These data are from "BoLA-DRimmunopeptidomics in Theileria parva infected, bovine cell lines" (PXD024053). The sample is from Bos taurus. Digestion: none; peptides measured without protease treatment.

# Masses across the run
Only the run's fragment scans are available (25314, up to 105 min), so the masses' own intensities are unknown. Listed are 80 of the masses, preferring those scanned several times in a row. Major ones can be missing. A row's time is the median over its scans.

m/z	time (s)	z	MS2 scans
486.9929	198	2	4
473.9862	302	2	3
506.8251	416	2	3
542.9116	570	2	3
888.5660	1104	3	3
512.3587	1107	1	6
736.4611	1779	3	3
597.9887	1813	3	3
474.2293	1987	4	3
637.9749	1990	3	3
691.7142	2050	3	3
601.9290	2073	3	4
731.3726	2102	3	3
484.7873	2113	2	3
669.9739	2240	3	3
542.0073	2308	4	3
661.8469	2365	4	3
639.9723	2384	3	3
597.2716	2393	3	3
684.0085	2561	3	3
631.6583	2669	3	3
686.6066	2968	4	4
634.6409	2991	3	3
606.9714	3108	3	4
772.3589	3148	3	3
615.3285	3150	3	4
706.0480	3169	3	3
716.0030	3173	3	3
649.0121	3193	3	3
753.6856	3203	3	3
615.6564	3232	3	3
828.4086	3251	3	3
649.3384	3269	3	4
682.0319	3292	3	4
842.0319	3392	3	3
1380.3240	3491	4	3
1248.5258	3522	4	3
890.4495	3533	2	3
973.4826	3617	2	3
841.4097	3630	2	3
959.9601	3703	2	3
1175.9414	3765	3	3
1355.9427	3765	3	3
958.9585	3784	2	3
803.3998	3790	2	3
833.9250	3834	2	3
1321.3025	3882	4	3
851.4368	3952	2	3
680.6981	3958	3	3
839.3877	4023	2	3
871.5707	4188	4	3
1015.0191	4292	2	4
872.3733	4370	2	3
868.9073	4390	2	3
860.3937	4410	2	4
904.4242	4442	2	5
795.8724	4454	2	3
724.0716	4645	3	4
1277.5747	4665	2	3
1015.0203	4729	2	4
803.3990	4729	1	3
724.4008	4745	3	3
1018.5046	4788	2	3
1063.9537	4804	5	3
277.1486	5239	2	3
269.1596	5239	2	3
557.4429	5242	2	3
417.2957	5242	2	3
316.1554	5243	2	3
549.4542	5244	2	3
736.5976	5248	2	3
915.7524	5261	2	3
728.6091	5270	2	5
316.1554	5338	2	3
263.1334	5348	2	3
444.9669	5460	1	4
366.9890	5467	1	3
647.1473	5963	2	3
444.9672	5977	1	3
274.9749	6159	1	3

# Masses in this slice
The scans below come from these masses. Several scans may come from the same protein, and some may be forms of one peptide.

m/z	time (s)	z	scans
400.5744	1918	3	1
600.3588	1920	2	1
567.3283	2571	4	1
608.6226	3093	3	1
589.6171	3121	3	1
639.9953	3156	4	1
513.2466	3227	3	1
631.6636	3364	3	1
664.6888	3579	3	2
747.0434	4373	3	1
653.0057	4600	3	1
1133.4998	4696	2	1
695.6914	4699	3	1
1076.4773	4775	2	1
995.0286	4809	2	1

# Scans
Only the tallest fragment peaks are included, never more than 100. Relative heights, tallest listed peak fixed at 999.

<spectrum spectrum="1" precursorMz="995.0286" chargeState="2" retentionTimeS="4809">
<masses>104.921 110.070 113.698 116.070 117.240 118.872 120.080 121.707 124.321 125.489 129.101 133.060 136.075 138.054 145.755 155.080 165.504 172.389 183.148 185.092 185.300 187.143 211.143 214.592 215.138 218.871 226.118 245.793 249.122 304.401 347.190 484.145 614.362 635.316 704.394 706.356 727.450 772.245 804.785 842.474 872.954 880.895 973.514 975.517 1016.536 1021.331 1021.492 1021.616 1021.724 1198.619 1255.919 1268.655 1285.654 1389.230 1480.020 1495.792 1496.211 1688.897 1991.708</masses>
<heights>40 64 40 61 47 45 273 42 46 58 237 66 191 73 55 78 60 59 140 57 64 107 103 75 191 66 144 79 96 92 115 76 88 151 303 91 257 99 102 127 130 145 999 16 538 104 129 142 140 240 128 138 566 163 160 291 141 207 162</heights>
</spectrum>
Ranking:
  GPIAKFLDMPQSPLFTLN | almost certain
Peaks accounted for: 120.080 (imm. F); 133.060 (y1+); 155.080 (b2+); 183.148 (int(PI-CO)); 185.092 (int(SP)); 187.143 (int(TL-CO)); 211.143 (int(PI)); 215.138 (int(TL)); 226.118 (int(PQ)); 249.122 (int(FT)); 347.190 (y3+); 614.362 (b6+); 704.394 (y6+); 727.450 (b7+); 842.474 (b8+); 973.514 (b9+); 1016.536 (y9+); 1198.619 (b11+); 1285.654 (b12+); 1495.792 (b14+)

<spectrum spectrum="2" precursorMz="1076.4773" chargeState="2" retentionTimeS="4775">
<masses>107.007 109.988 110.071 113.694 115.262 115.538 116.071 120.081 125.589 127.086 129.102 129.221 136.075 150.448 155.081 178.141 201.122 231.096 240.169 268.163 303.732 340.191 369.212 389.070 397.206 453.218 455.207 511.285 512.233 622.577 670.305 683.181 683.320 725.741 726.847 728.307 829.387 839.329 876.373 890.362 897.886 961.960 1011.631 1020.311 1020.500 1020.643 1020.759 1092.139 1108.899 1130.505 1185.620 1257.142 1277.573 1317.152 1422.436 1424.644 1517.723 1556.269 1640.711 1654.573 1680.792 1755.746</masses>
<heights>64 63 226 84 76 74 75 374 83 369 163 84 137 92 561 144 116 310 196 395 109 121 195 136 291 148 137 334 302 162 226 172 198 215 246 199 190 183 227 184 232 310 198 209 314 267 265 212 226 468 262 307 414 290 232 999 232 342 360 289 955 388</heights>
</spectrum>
Ranking:
  GPLEDSEFFNQDDFHLLE | highly likely
Peaks accounted for: 110.071 (imm. H); 120.081 (imm. F); 127.086 (a2+); 155.081 (b2+); 240.169 (a3+); 268.163 (b3+); 369.212 (a4+); 397.206 (b4+); 455.207 (int(PLED)); 511.285 (y4+); 512.233 (b5+); 728.307 (b7+); 1130.505 (y9+); 1277.573 (y10+); 1424.644 (y11+); 1640.711 (y13+); 1755.746 (y14+)

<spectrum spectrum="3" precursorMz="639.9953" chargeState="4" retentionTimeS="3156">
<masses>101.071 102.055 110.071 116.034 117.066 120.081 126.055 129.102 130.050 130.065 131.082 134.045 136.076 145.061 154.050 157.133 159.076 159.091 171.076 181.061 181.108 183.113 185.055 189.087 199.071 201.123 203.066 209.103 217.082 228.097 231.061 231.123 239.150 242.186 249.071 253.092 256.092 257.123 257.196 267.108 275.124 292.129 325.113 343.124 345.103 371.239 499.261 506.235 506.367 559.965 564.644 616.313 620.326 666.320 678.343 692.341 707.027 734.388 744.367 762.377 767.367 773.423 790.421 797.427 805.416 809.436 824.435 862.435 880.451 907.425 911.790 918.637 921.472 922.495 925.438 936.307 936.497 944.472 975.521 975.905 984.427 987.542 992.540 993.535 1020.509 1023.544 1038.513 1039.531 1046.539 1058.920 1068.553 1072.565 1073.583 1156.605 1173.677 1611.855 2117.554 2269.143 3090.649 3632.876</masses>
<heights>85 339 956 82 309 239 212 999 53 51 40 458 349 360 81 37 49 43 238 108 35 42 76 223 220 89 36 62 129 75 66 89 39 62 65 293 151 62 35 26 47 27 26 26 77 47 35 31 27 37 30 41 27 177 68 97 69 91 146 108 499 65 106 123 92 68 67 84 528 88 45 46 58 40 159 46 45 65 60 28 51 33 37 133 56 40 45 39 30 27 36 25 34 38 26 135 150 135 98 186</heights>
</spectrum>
Ranking: none found

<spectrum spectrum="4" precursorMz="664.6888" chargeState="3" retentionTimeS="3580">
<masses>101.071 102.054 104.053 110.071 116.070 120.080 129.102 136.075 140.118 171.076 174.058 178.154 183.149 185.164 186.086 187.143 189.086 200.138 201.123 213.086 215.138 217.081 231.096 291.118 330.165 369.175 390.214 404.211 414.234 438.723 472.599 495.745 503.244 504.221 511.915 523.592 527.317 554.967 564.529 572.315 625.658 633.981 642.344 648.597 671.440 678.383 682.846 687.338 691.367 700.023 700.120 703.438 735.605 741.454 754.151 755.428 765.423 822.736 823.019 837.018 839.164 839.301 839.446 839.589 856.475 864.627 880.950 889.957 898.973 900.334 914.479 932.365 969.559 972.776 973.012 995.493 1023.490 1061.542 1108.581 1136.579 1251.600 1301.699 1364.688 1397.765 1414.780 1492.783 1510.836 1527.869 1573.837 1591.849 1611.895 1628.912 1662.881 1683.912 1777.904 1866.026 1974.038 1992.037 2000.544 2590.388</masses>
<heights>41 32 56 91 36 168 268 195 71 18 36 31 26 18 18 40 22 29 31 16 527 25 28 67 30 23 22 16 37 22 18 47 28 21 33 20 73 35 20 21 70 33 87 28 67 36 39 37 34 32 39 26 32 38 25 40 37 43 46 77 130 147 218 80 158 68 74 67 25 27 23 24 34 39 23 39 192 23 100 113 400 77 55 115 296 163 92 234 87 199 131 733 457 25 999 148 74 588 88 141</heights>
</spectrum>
Ranking:
  DLRKMYSEIDIKVADPV | almost certain
Peaks accounted for: 102.054 (imm. E); 104.053 (imm. M); 136.075 (imm. Y); 189.086 (int(SE-CO)); 201.123 (a2+); 213.086 (int(DP)); 215.138 (y2+); 217.081 (int(SE)); 330.165 (y3+); 404.211 (b6++); 414.234 (int(KVAD)); 438.723 (b7-H2O++); 503.244 (b8-H2O++); 682.846 (b11++); 741.454 (y7+); 839.446 (y8-NH3+); 856.475 (y8+); 880.950 (b15-NH3++); 969.559 (y9+); 995.493 (a8+); 1023.490 (b8+); 1108.581 (a9+); 1136.579 (b9+); 1251.600 (b10+); 1364.688 (b11+); 1492.783 (b12+); 1573.837 (b13-H2O+); 1591.849 (b13+); 1662.881 (b14+); 1777.904 (b15+); 1992.037 (precursor+)

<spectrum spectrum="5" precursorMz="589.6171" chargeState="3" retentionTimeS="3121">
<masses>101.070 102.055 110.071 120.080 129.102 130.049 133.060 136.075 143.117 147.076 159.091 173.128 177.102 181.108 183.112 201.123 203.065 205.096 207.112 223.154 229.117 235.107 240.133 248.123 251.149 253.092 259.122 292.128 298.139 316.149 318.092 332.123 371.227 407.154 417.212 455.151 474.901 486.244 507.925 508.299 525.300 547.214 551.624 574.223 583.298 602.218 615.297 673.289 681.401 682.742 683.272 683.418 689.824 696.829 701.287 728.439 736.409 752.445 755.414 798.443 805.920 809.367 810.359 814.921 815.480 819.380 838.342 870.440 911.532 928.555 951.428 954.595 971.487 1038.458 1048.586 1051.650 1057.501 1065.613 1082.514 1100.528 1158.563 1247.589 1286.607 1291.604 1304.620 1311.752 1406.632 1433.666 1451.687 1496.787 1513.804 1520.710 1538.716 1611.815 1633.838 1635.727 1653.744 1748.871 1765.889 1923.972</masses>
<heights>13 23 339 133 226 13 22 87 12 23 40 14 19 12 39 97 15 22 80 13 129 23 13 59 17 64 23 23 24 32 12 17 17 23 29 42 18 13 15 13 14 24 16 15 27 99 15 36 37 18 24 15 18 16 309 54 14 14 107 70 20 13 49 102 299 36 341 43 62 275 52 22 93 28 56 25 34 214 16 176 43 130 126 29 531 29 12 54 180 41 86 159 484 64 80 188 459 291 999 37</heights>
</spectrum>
Ranking:
  IDSFGFETDLRTHTQ | almost certain
Peaks accounted for: 101.070 (imm. Q); 102.055 (imm. E); 110.071 (imm. H); 120.080 (imm. F); 130.049 (y1-NH3+); 147.076 (y1+); 177.102 (int(FG-CO)); 201.123 (a2+); 203.065 (int(DS)); 205.096 (int(FG)); 229.117 (b2+); 235.107 (y4-NH3++); 248.123 (y2+); 292.128 (int(SFG)); 298.139 (b3-H2O+); 316.149 (b3+); 407.154 (int(DSFG)); 486.244 (y8++); 508.299 (int(LRTH)); 615.297 (y10-H2O++); 755.414 (y6+); 870.440 (y7+); 971.487 (y8+); 1082.514 (y9-H2O+); 1100.528 (y9+); 1247.589 (y10+); 1286.607 (y11-H2O+); 1304.620 (y11+); 1433.666 (y12-H2O+); 1451.687 (y12+); 1520.710 (y13-H2O+); 1538.716 (y13+); 1635.727 (y14-H2O+); 1653.744 (y14+)

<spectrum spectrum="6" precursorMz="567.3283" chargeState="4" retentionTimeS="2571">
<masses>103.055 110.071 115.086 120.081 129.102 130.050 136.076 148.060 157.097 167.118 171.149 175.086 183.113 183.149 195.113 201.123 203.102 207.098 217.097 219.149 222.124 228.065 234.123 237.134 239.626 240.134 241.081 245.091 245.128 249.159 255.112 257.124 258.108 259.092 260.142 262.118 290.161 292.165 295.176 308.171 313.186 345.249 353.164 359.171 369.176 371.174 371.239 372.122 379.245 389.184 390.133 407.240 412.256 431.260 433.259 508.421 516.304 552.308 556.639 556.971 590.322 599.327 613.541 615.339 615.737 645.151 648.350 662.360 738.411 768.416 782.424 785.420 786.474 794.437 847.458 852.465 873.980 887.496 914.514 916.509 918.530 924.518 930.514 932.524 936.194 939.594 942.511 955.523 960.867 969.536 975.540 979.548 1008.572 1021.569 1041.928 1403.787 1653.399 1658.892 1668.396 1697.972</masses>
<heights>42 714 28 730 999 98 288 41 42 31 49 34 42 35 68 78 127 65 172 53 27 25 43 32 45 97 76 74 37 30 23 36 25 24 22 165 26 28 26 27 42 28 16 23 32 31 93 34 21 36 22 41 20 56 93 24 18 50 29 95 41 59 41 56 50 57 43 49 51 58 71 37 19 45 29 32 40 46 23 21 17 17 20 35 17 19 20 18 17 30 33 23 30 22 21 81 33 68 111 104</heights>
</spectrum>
Ranking: no reliable match

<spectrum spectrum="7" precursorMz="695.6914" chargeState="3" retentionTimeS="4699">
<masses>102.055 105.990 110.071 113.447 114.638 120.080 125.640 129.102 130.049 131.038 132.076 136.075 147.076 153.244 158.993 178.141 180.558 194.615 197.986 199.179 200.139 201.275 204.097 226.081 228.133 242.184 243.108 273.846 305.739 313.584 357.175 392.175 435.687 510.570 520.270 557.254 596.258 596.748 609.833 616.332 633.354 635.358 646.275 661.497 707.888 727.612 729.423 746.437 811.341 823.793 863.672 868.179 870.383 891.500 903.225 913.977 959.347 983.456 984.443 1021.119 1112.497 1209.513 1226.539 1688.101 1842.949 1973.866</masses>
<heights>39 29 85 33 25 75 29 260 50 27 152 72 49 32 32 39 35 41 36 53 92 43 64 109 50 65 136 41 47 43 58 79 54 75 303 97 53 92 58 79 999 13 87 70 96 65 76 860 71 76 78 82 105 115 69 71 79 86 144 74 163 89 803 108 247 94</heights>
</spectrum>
Ranking:
  NQDDFHLLENIILKTSGQ | almost certain
Peaks accounted for: 102.055 (imm. E); 110.071 (imm. H); 120.080 (imm. F); 130.049 (y1-NH3+); 147.076 (y1+); 200.139 (int(NI-CO)); 204.097 (y2+); 226.081 (b2-NH3+); 228.133 (int(NI)); 242.184 (int(LK)); 243.108 (b2+); 357.175 (int(LEN)); 392.175 (y4+); 435.687 (b7++); 520.270 (y5+); 616.332 (y6-NH3+); 633.354 (y6+); 746.437 (y7+); 983.456 (b8+); 1112.497 (b9+); 1209.513 (b10-NH3+); 1226.539 (b10+); 1842.949 (y16+)

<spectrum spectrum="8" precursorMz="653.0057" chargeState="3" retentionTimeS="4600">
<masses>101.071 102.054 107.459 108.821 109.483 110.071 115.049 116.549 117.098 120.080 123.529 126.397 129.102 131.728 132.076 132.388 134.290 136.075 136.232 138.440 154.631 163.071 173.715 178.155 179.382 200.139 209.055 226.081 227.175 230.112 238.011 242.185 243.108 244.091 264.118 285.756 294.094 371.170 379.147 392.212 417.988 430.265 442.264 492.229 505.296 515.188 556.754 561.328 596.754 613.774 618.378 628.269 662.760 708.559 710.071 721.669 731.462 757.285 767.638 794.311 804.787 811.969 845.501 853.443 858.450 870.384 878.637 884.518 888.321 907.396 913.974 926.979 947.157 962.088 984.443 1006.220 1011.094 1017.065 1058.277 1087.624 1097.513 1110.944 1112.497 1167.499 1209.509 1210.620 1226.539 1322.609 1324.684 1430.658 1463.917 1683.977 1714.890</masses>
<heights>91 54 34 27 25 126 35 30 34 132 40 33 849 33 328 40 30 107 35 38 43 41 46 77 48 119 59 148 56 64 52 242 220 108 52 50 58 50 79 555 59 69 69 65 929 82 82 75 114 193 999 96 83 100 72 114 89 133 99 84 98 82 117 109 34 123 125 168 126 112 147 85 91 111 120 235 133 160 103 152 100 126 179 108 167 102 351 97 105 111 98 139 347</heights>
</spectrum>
Compared with scan 7, the neutral mass is about 128.06 Da lighter. Recurring here: scan 7's b2+, b9+ and b10+. Shifted by that mass: scan 7's y4+ to 264.118 (y3+ here), y5+ to 392.212 (y4+ here), y6+ to 505.296 (y5+ here), y7+ to 618.378 (y6+ here), y16+ to 1714.890 (y15+ here).
Ranking:
  NQDDFHLLENIILKTSG | almost certain
Peaks accounted for: 101.071 (imm. Q); 102.054 (imm. E); 110.071 (imm. H); 120.080 (imm. F); 163.071 (y2+); 226.081 (b2-NH3+); 227.175 (int(LL)); 242.185 (int(LK)); 243.108 (b2+); 244.091 (int(QD)); 264.118 (y3+); 379.147 (b6++); 392.212 (y4+); 430.265 (int(LKTS)); 492.229 (b8++); 505.296 (y5+); 515.188 (int(DDFH)); 556.754 (b9++); 613.774 (b10++); 618.378 (y6+); 731.462 (y7+); 757.285 (b6+); 845.501 (y8+); 1087.624 (y10+); 1112.497 (b9+); 1209.509 (b10-NH3+); 1226.539 (b10+); 1322.609 (b11-NH3+); 1714.890 (y15+)

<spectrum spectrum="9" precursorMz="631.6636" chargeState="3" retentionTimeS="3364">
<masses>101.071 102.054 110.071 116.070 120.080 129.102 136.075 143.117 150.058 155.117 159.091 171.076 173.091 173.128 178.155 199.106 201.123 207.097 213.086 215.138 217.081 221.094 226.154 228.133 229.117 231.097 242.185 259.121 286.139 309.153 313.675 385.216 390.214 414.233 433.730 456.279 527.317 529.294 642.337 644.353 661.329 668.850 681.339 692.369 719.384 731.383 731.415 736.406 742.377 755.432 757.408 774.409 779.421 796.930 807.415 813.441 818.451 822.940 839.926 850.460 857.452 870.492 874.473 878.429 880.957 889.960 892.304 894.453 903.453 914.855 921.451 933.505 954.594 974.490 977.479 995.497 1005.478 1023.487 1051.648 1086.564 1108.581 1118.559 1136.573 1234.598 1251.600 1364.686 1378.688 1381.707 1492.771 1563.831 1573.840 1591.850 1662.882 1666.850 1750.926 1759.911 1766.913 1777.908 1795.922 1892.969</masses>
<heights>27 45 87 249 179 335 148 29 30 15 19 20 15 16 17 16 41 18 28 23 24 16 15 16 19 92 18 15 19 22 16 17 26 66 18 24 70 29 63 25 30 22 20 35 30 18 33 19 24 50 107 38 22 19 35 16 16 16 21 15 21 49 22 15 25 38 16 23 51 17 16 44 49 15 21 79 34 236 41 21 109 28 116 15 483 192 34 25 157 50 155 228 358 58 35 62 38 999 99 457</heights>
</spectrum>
Against scan 4, the neutral mass is about 99.08 Da lighter. Recurring here: that scan's b8+, b9+, b10+, b11+, b12+, b13+, b14+ and b15+. Shifted by that mass: that scan's y3+ to 231.097 (y2+ here), y8+ to 757.408 (y7+ here), y9+ to 870.492 (y8+ here).
Ranking:
  DLRKMYSEIDIKVADP | almost certain
Peaks accounted for: 102.054 (imm. E); 116.070 (y1+); 136.075 (imm. Y); 201.123 (a2+); 213.086 (y2-H2O+); 217.081 (int(SE)); 229.117 (b2+); 231.097 (y2+); 242.185 (int(IK)); 286.139 (int(VAD)); 313.675 (b5-H2O++); 385.216 (b3+); 414.233 (int(KVAD)); 456.279 (int(DIKV)); 529.294 (y5+); 644.353 (b5+); 757.408 (y7+); 779.421 (a6+); 807.415 (b6+); 822.940 (b14-H2O++); 870.492 (y8+); 894.453 (b7+); 995.497 (a8+); 1005.478 (b8-H2O+); 1023.487 (b8+); 1086.564 (y10+); 1108.581 (a9+); 1118.559 (b9-H2O+); 1136.573 (b9+); 1251.600 (b10+); 1364.686 (b11+); 1492.771 (b12+); 1573.840 (b13-H2O+); 1591.850 (b13+); 1662.882 (b14+); 1759.911 (b15-H2O+); 1777.908 (b15+); 1892.969 (precursor+)
Apparently also in the isolation window: RFDEILEASDGIM(ox)VARG [z=3] - 661.329 (b5+); 719.384 (y7+); 774.409 (b6+); 903.453 (b7+); 974.490 (b8+); 1234.598 (y12+)

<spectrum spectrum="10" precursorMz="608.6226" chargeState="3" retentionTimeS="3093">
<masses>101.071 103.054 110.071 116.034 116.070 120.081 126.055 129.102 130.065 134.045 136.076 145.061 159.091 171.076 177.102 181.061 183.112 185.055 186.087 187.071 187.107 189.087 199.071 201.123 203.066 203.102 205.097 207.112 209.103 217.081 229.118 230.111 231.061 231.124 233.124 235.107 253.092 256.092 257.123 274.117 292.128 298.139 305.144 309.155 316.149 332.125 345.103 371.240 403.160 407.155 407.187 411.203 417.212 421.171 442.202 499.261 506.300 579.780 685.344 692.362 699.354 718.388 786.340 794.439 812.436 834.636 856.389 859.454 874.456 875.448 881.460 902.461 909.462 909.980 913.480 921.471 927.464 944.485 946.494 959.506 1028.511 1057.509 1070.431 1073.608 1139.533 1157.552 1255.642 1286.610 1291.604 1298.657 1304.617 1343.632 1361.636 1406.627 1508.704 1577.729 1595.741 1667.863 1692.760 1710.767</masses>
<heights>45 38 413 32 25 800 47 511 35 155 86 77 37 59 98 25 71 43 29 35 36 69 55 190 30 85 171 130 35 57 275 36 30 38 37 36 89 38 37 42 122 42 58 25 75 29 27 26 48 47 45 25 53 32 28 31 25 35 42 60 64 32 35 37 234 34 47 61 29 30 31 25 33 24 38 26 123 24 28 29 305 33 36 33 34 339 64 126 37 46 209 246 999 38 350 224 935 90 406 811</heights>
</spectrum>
Against scan 5, this peptide measures about 57.02 Da heavier. The peaks in common include that scan's b2+ and b3+. Shifted by that mass: that scan's y2+ to 305.144 (y3+ here), y6+ to 812.436 (y7+ here), y7+ to 927.464 (y8+ here), y8+ to 1028.511 (y9+ here), y9+ to 1157.552 (y10+ here).
Ranking:
  IDSFGFETDLRTHTQG | almost certain
Peaks accounted for: 101.071 (imm. Q); 110.071 (imm. H); 120.081 (imm. F); 177.102 (int(FG-CO)); 185.055 (int(DS-H2O)); 186.087 (y2-H2O+); 187.071 (y2-NH3+); 189.087 (int(TD-CO)); 199.071 (int(TD-H2O)); 201.123 (a2+); 203.066 (int(DS)); 205.097 (int(FG)); 207.112 (int(SF-CO)); 217.081 (int(TD)); 229.118 (b2+); 230.111 (int(TQ)); 235.107 (int(SF)); 274.117 (int(SFG-H2O)); 292.128 (int(SFG)); 298.139 (b3-H2O+); 305.144 (y3+); 316.149 (b3+); 371.240 (int(LRT)); 407.155 (int(DSFG)); 442.202 (y4+); 699.354 (y6+); 812.436 (y7+); 909.462 (y8-H2O+); 927.464 (y8+); 1028.511 (y9+); 1139.533 (y10-H2O+); 1157.552 (y10+); 1286.610 (y11-H2O+); 1304.617 (y11+); 1343.632 (y12-H2O+); 1361.636 (y12+); 1508.704 (y13+); 1577.729 (y14-H2O+); 1595.741 (y14+); 1692.760 (y15-H2O+); 1710.767 (y15+)

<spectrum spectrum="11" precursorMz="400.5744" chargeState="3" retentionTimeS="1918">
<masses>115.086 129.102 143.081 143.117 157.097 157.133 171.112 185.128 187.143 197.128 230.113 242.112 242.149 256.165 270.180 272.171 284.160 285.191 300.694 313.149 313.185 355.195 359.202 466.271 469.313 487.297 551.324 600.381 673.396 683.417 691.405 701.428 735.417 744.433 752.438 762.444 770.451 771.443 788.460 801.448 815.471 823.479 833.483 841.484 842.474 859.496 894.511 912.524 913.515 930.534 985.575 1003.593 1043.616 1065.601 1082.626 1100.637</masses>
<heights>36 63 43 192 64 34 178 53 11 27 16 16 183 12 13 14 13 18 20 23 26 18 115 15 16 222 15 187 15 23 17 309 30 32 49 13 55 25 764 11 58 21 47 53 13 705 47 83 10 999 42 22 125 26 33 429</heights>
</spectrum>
Ranking:
  VGLAASTLKSRP | almost certain
Peaks accounted for: 115.086 (int(AA-CO)); 129.102 (a2+); 143.081 (int(AA)); 143.117 (int(GL-CO)); 157.097 (b2+); 157.133 (int(LA-CO)); 171.112 (int(GL)); 185.128 (int(LA)); 230.113 (int(AAS)); 242.149 (int(GLA)); 256.165 (int(LAA)); 270.180 (b3+); 272.171 (y2+); 300.694 (y5++); 313.185 (int(GLAA)); 359.202 (y3+); 487.297 (y4+); 600.381 (y5+); 683.417 (y6-H2O+); 701.428 (y6+); 770.451 (y7-H2O+); 788.460 (y7+); 841.484 (y8-H2O+); 842.474 (y8-NH3+); 859.496 (y8+); 912.524 (y9-H2O+); 913.515 (y9-NH3+); 930.534 (y9+); 1043.616 (y10+); 1082.626 (y11-H2O+); 1100.637 (y11+)

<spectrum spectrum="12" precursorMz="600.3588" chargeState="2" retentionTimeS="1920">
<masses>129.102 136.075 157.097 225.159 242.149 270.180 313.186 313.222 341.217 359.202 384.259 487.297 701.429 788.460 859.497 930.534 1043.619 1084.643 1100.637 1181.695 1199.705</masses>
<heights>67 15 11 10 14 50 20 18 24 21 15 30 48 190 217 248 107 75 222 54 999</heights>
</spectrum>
Same neutral mass as scan 11, in a different charge state and at about the same time. The peaks in common include scan 11's y3+, y4+, y6+, y7+, y8+, y9+, y10+ and y11+.
Ranking:
  VGLAASTLKSRP | almost certain
Peaks accounted for: 129.102 (a2+); 157.097 (b2+); 242.149 (int(GLA)); 270.180 (b3+); 313.186 (int(GLAA)); 313.222 (a4+); 341.217 (b4+); 359.202 (y3+); 487.297 (y4+); 701.429 (y6+); 788.460 (y7+); 859.497 (y8+); 930.534 (y9+); 1043.619 (y10+); 1084.643 (b11+); 1100.637 (y11+); 1199.705 (precursor+)

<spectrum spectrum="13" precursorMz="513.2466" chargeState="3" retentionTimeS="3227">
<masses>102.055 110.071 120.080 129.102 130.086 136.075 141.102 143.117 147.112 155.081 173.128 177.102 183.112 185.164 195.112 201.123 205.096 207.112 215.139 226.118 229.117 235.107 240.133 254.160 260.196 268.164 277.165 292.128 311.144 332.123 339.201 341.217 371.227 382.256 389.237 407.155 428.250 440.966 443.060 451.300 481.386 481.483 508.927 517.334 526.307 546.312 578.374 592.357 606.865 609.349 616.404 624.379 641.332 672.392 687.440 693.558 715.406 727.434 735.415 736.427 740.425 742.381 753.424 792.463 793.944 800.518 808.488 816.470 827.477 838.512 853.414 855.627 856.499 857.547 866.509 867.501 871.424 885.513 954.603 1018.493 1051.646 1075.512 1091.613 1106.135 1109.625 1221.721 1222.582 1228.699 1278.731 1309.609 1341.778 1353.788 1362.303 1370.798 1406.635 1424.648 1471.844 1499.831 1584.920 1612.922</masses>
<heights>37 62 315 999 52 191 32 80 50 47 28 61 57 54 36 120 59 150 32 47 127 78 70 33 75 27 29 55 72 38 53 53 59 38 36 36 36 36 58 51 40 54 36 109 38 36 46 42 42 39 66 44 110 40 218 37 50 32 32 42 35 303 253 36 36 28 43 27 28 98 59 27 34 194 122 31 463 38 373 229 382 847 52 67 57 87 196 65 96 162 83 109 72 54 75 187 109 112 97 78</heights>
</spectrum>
Against scan 5, the neutral mass is about 229.11 Da lighter. Recurring here: that scan's b2+. Shifted by that mass: that scan's y6+ to 526.307 (y4+ here), y7+ to 641.332 (y5+ here), y8+ to 742.381 (y6+ here), y9+ to 871.424 (y7+ here), y10+ to 1018.493 (y8+ here).
Ranking:
  IDSFGFETDLRTH | almost certain
Peaks accounted for: 102.055 (imm. E); 110.071 (imm. H); 120.080 (imm. F); 201.123 (a2+); 229.117 (b2+); 292.128 (int(SFG)); 407.155 (int(DSFG)); 526.307 (y4+); 641.332 (y5+); 742.381 (y6+); 853.414 (y7-H2O+); 871.424 (y7+); 1018.493 (y8+); 1075.512 (y9+); 1222.582 (y10+); 1309.609 (y11+); 1406.635 (y12-H2O+); 1424.648 (y12+)

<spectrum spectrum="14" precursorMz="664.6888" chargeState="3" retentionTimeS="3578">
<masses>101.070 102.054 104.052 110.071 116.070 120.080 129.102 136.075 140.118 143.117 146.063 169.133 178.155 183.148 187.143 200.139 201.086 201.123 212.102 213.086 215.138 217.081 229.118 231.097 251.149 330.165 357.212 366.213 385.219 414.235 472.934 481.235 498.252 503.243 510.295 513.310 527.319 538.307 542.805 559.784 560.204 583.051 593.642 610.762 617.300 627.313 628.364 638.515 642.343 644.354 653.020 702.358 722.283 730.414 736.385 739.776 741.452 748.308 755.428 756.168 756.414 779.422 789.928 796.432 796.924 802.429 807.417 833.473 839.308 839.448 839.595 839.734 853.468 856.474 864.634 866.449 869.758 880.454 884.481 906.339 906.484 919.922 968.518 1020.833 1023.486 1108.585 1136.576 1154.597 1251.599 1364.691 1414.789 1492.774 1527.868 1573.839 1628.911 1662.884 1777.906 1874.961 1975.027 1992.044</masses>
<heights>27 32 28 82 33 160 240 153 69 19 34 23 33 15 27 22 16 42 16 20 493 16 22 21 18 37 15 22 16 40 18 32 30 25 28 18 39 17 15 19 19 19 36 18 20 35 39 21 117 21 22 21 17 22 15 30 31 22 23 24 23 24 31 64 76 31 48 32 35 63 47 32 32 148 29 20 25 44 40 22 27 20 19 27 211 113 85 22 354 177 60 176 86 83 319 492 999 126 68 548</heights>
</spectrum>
The same precursor as scan 4 and at about the same time. Recurring here: that scan's b11+, b12+, b14+, b15+, y2+, y3+, y7+ and y8+.
Ranking:
  DLRKMYSEIDIKVADPV | almost certain
Peaks accounted for: 102.054 (imm. E); 104.052 (imm. M); 136.075 (imm. Y); 201.123 (a2+); 213.086 (int(DP)); 215.138 (y2+); 217.081 (int(SE)); 229.118 (b2+); 330.165 (y3+); 357.212 (int(DIK)); 385.219 (b3+); 414.235 (int(KVAD)); 503.243 (b8-H2O++); 513.310 (b4+); 559.784 (b9-H2O++); 617.300 (b10-H2O++); 628.364 (y6+); 644.354 (b5+); 741.452 (y7+); 779.422 (a6+); 796.432 (b13++); 807.417 (b6+); 839.448 (y8-NH3+); 856.474 (y8+); 880.454 (b15-H2O++); 1023.486 (b8+); 1108.585 (a9+); 1136.576 (b9+); 1251.599 (b10+); 1364.691 (b11+); 1492.774 (b12+); 1573.839 (b13-H2O+); 1662.884 (b14+); 1777.906 (b15+); 1874.961 (b16+); 1992.044 (precursor+)

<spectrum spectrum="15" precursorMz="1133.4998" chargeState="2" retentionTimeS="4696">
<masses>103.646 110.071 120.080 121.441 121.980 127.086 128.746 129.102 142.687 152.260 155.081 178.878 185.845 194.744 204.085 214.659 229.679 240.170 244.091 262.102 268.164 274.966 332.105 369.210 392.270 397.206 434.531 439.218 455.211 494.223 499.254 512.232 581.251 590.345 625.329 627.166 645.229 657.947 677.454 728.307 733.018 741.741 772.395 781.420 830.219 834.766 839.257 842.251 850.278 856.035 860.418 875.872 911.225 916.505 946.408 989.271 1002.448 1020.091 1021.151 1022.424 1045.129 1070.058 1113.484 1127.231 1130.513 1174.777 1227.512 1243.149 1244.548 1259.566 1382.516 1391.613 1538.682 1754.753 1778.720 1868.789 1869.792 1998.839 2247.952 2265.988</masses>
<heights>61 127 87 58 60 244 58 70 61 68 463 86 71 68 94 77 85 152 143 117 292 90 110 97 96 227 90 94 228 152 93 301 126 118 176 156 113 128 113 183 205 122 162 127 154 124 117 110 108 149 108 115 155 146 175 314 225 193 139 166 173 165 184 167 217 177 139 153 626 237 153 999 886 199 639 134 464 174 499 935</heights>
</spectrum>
Compared with scan 2, the neutral mass is about 114.05 Da heavier. The peaks in common include that scan's b2+, b3+, b4+, b5+ and b7+. Moved by the same mass: scan 2's y4+ to 625.329 (y5+ here), y9+ to 1244.548 (y10+ here), y10+ to 1391.613 (y11+ here), y11+ to 1538.682 (y12+ here), y13+ to 1754.753 (y14+ here).
Ranking:
  GPLEDSEFFNQDDFHLLEN | almost certain
Peaks accounted for: 110.071 (imm. H); 120.080 (imm. F); 127.086 (a2+); 155.081 (b2+); 240.170 (a3+); 244.091 (y2-H2O+); 262.102 (y2+); 268.164 (b3+); 332.105 (int(EDS)); 369.210 (a4+); 397.206 (b4+); 455.211 (int(PLED)); 494.223 (b5-H2O+); 512.232 (b5+); 581.251 (b6-H2O+); 625.329 (y5+); 728.307 (b7+); 772.395 (y6+); 946.408 (b16++); 1002.448 (y8+); 1113.484 (y9-NH3+); 1130.513 (y9+); 1227.512 (y10-NH3+); 1244.548 (y10+); 1391.613 (y11+); 1538.682 (y12+); 1754.753 (y14+); 1778.720 (b15+); 1869.792 (y15+); 1998.839 (y16+); 2265.988 (precursor+)

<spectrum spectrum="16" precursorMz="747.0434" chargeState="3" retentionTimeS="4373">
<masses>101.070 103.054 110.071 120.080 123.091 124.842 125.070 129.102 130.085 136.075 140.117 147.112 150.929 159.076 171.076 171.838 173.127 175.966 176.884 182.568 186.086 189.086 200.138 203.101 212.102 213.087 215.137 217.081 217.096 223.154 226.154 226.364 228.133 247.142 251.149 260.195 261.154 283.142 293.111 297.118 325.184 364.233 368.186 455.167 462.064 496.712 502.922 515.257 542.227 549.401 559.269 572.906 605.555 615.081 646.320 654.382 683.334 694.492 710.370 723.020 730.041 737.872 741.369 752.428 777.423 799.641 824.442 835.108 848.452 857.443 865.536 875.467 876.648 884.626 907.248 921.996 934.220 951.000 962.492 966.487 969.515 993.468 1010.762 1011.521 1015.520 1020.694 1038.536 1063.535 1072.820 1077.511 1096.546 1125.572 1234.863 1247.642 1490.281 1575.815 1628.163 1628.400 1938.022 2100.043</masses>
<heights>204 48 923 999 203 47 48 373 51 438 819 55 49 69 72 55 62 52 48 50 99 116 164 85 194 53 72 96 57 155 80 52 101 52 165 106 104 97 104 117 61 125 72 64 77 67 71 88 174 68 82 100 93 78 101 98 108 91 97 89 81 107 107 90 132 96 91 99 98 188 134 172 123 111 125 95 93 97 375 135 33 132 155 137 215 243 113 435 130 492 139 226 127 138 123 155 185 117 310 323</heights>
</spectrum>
Ranking:
  SEFKLELDDVTSNMEQIIK | highly likely
Peaks accounted for: 101.070 (imm. Q); 120.080 (imm. F); 129.102 (y1-H2O+); 130.085 (y1-NH3+); 147.112 (y1+); 189.086 (a2+); 217.081 (b2+); 260.195 (y2+); 741.369 (precursor-NH3+++); 857.443 (y7-H2O+); 875.467 (y7+); 962.492 (b8+); 1063.535 (y9+); 1077.511 (b9+)

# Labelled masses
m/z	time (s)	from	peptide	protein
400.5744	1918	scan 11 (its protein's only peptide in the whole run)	VGLAASTLKSRP	HIGD2A (rests on one peptide)
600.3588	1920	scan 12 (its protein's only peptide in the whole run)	VGLAASTLKSRP	HIGD2A (rests on one peptide)
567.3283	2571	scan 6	unassigned	-
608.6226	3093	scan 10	IDSFGFETDLRTHTQG	EFTUD2
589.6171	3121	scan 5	IDSFGFETDLRTHTQ	EFTUD2
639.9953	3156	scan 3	unassigned	-
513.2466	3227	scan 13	IDSFGFETDLRTH	EFTUD2
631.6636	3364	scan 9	DLRKMYSEIDIKVADP	EFTUD2
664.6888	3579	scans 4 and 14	DLRKMYSEIDIKVADPV	EFTUD2
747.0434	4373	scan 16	SEFKLELDDVTSNMEQIIK	MYH6
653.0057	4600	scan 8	NQDDFHLLENIILKTSG	UGGT1
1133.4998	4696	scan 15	GPLEDSEFFNQDDFHLLEN	UGGT1
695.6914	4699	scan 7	NQDDFHLLENIILKTSGQ	UGGT1
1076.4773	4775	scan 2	GPLEDSEFFNQDDFHLLE	UGGT1
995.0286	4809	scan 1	GPIAKFLDMPQSPLFTLN	UGGT1

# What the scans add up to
- Scans 1, 2, 7, 8 and 15: 5 peptides of UDP-glucose ceramide glucosyltransferase-like 1 (UGGT1, A0AAA9TE87). These scans cover residues 901-927 and 1066-1083 of its 1567 residues.
- Scans 4, 5, 9, 10, 13 and 14: 5 peptides of 116 kDa U5 small nuclear ribonucleoprotein component (EFTUD2, A4FUD3). These scans cover residues 643-659 and 878-893 of its 972 residues.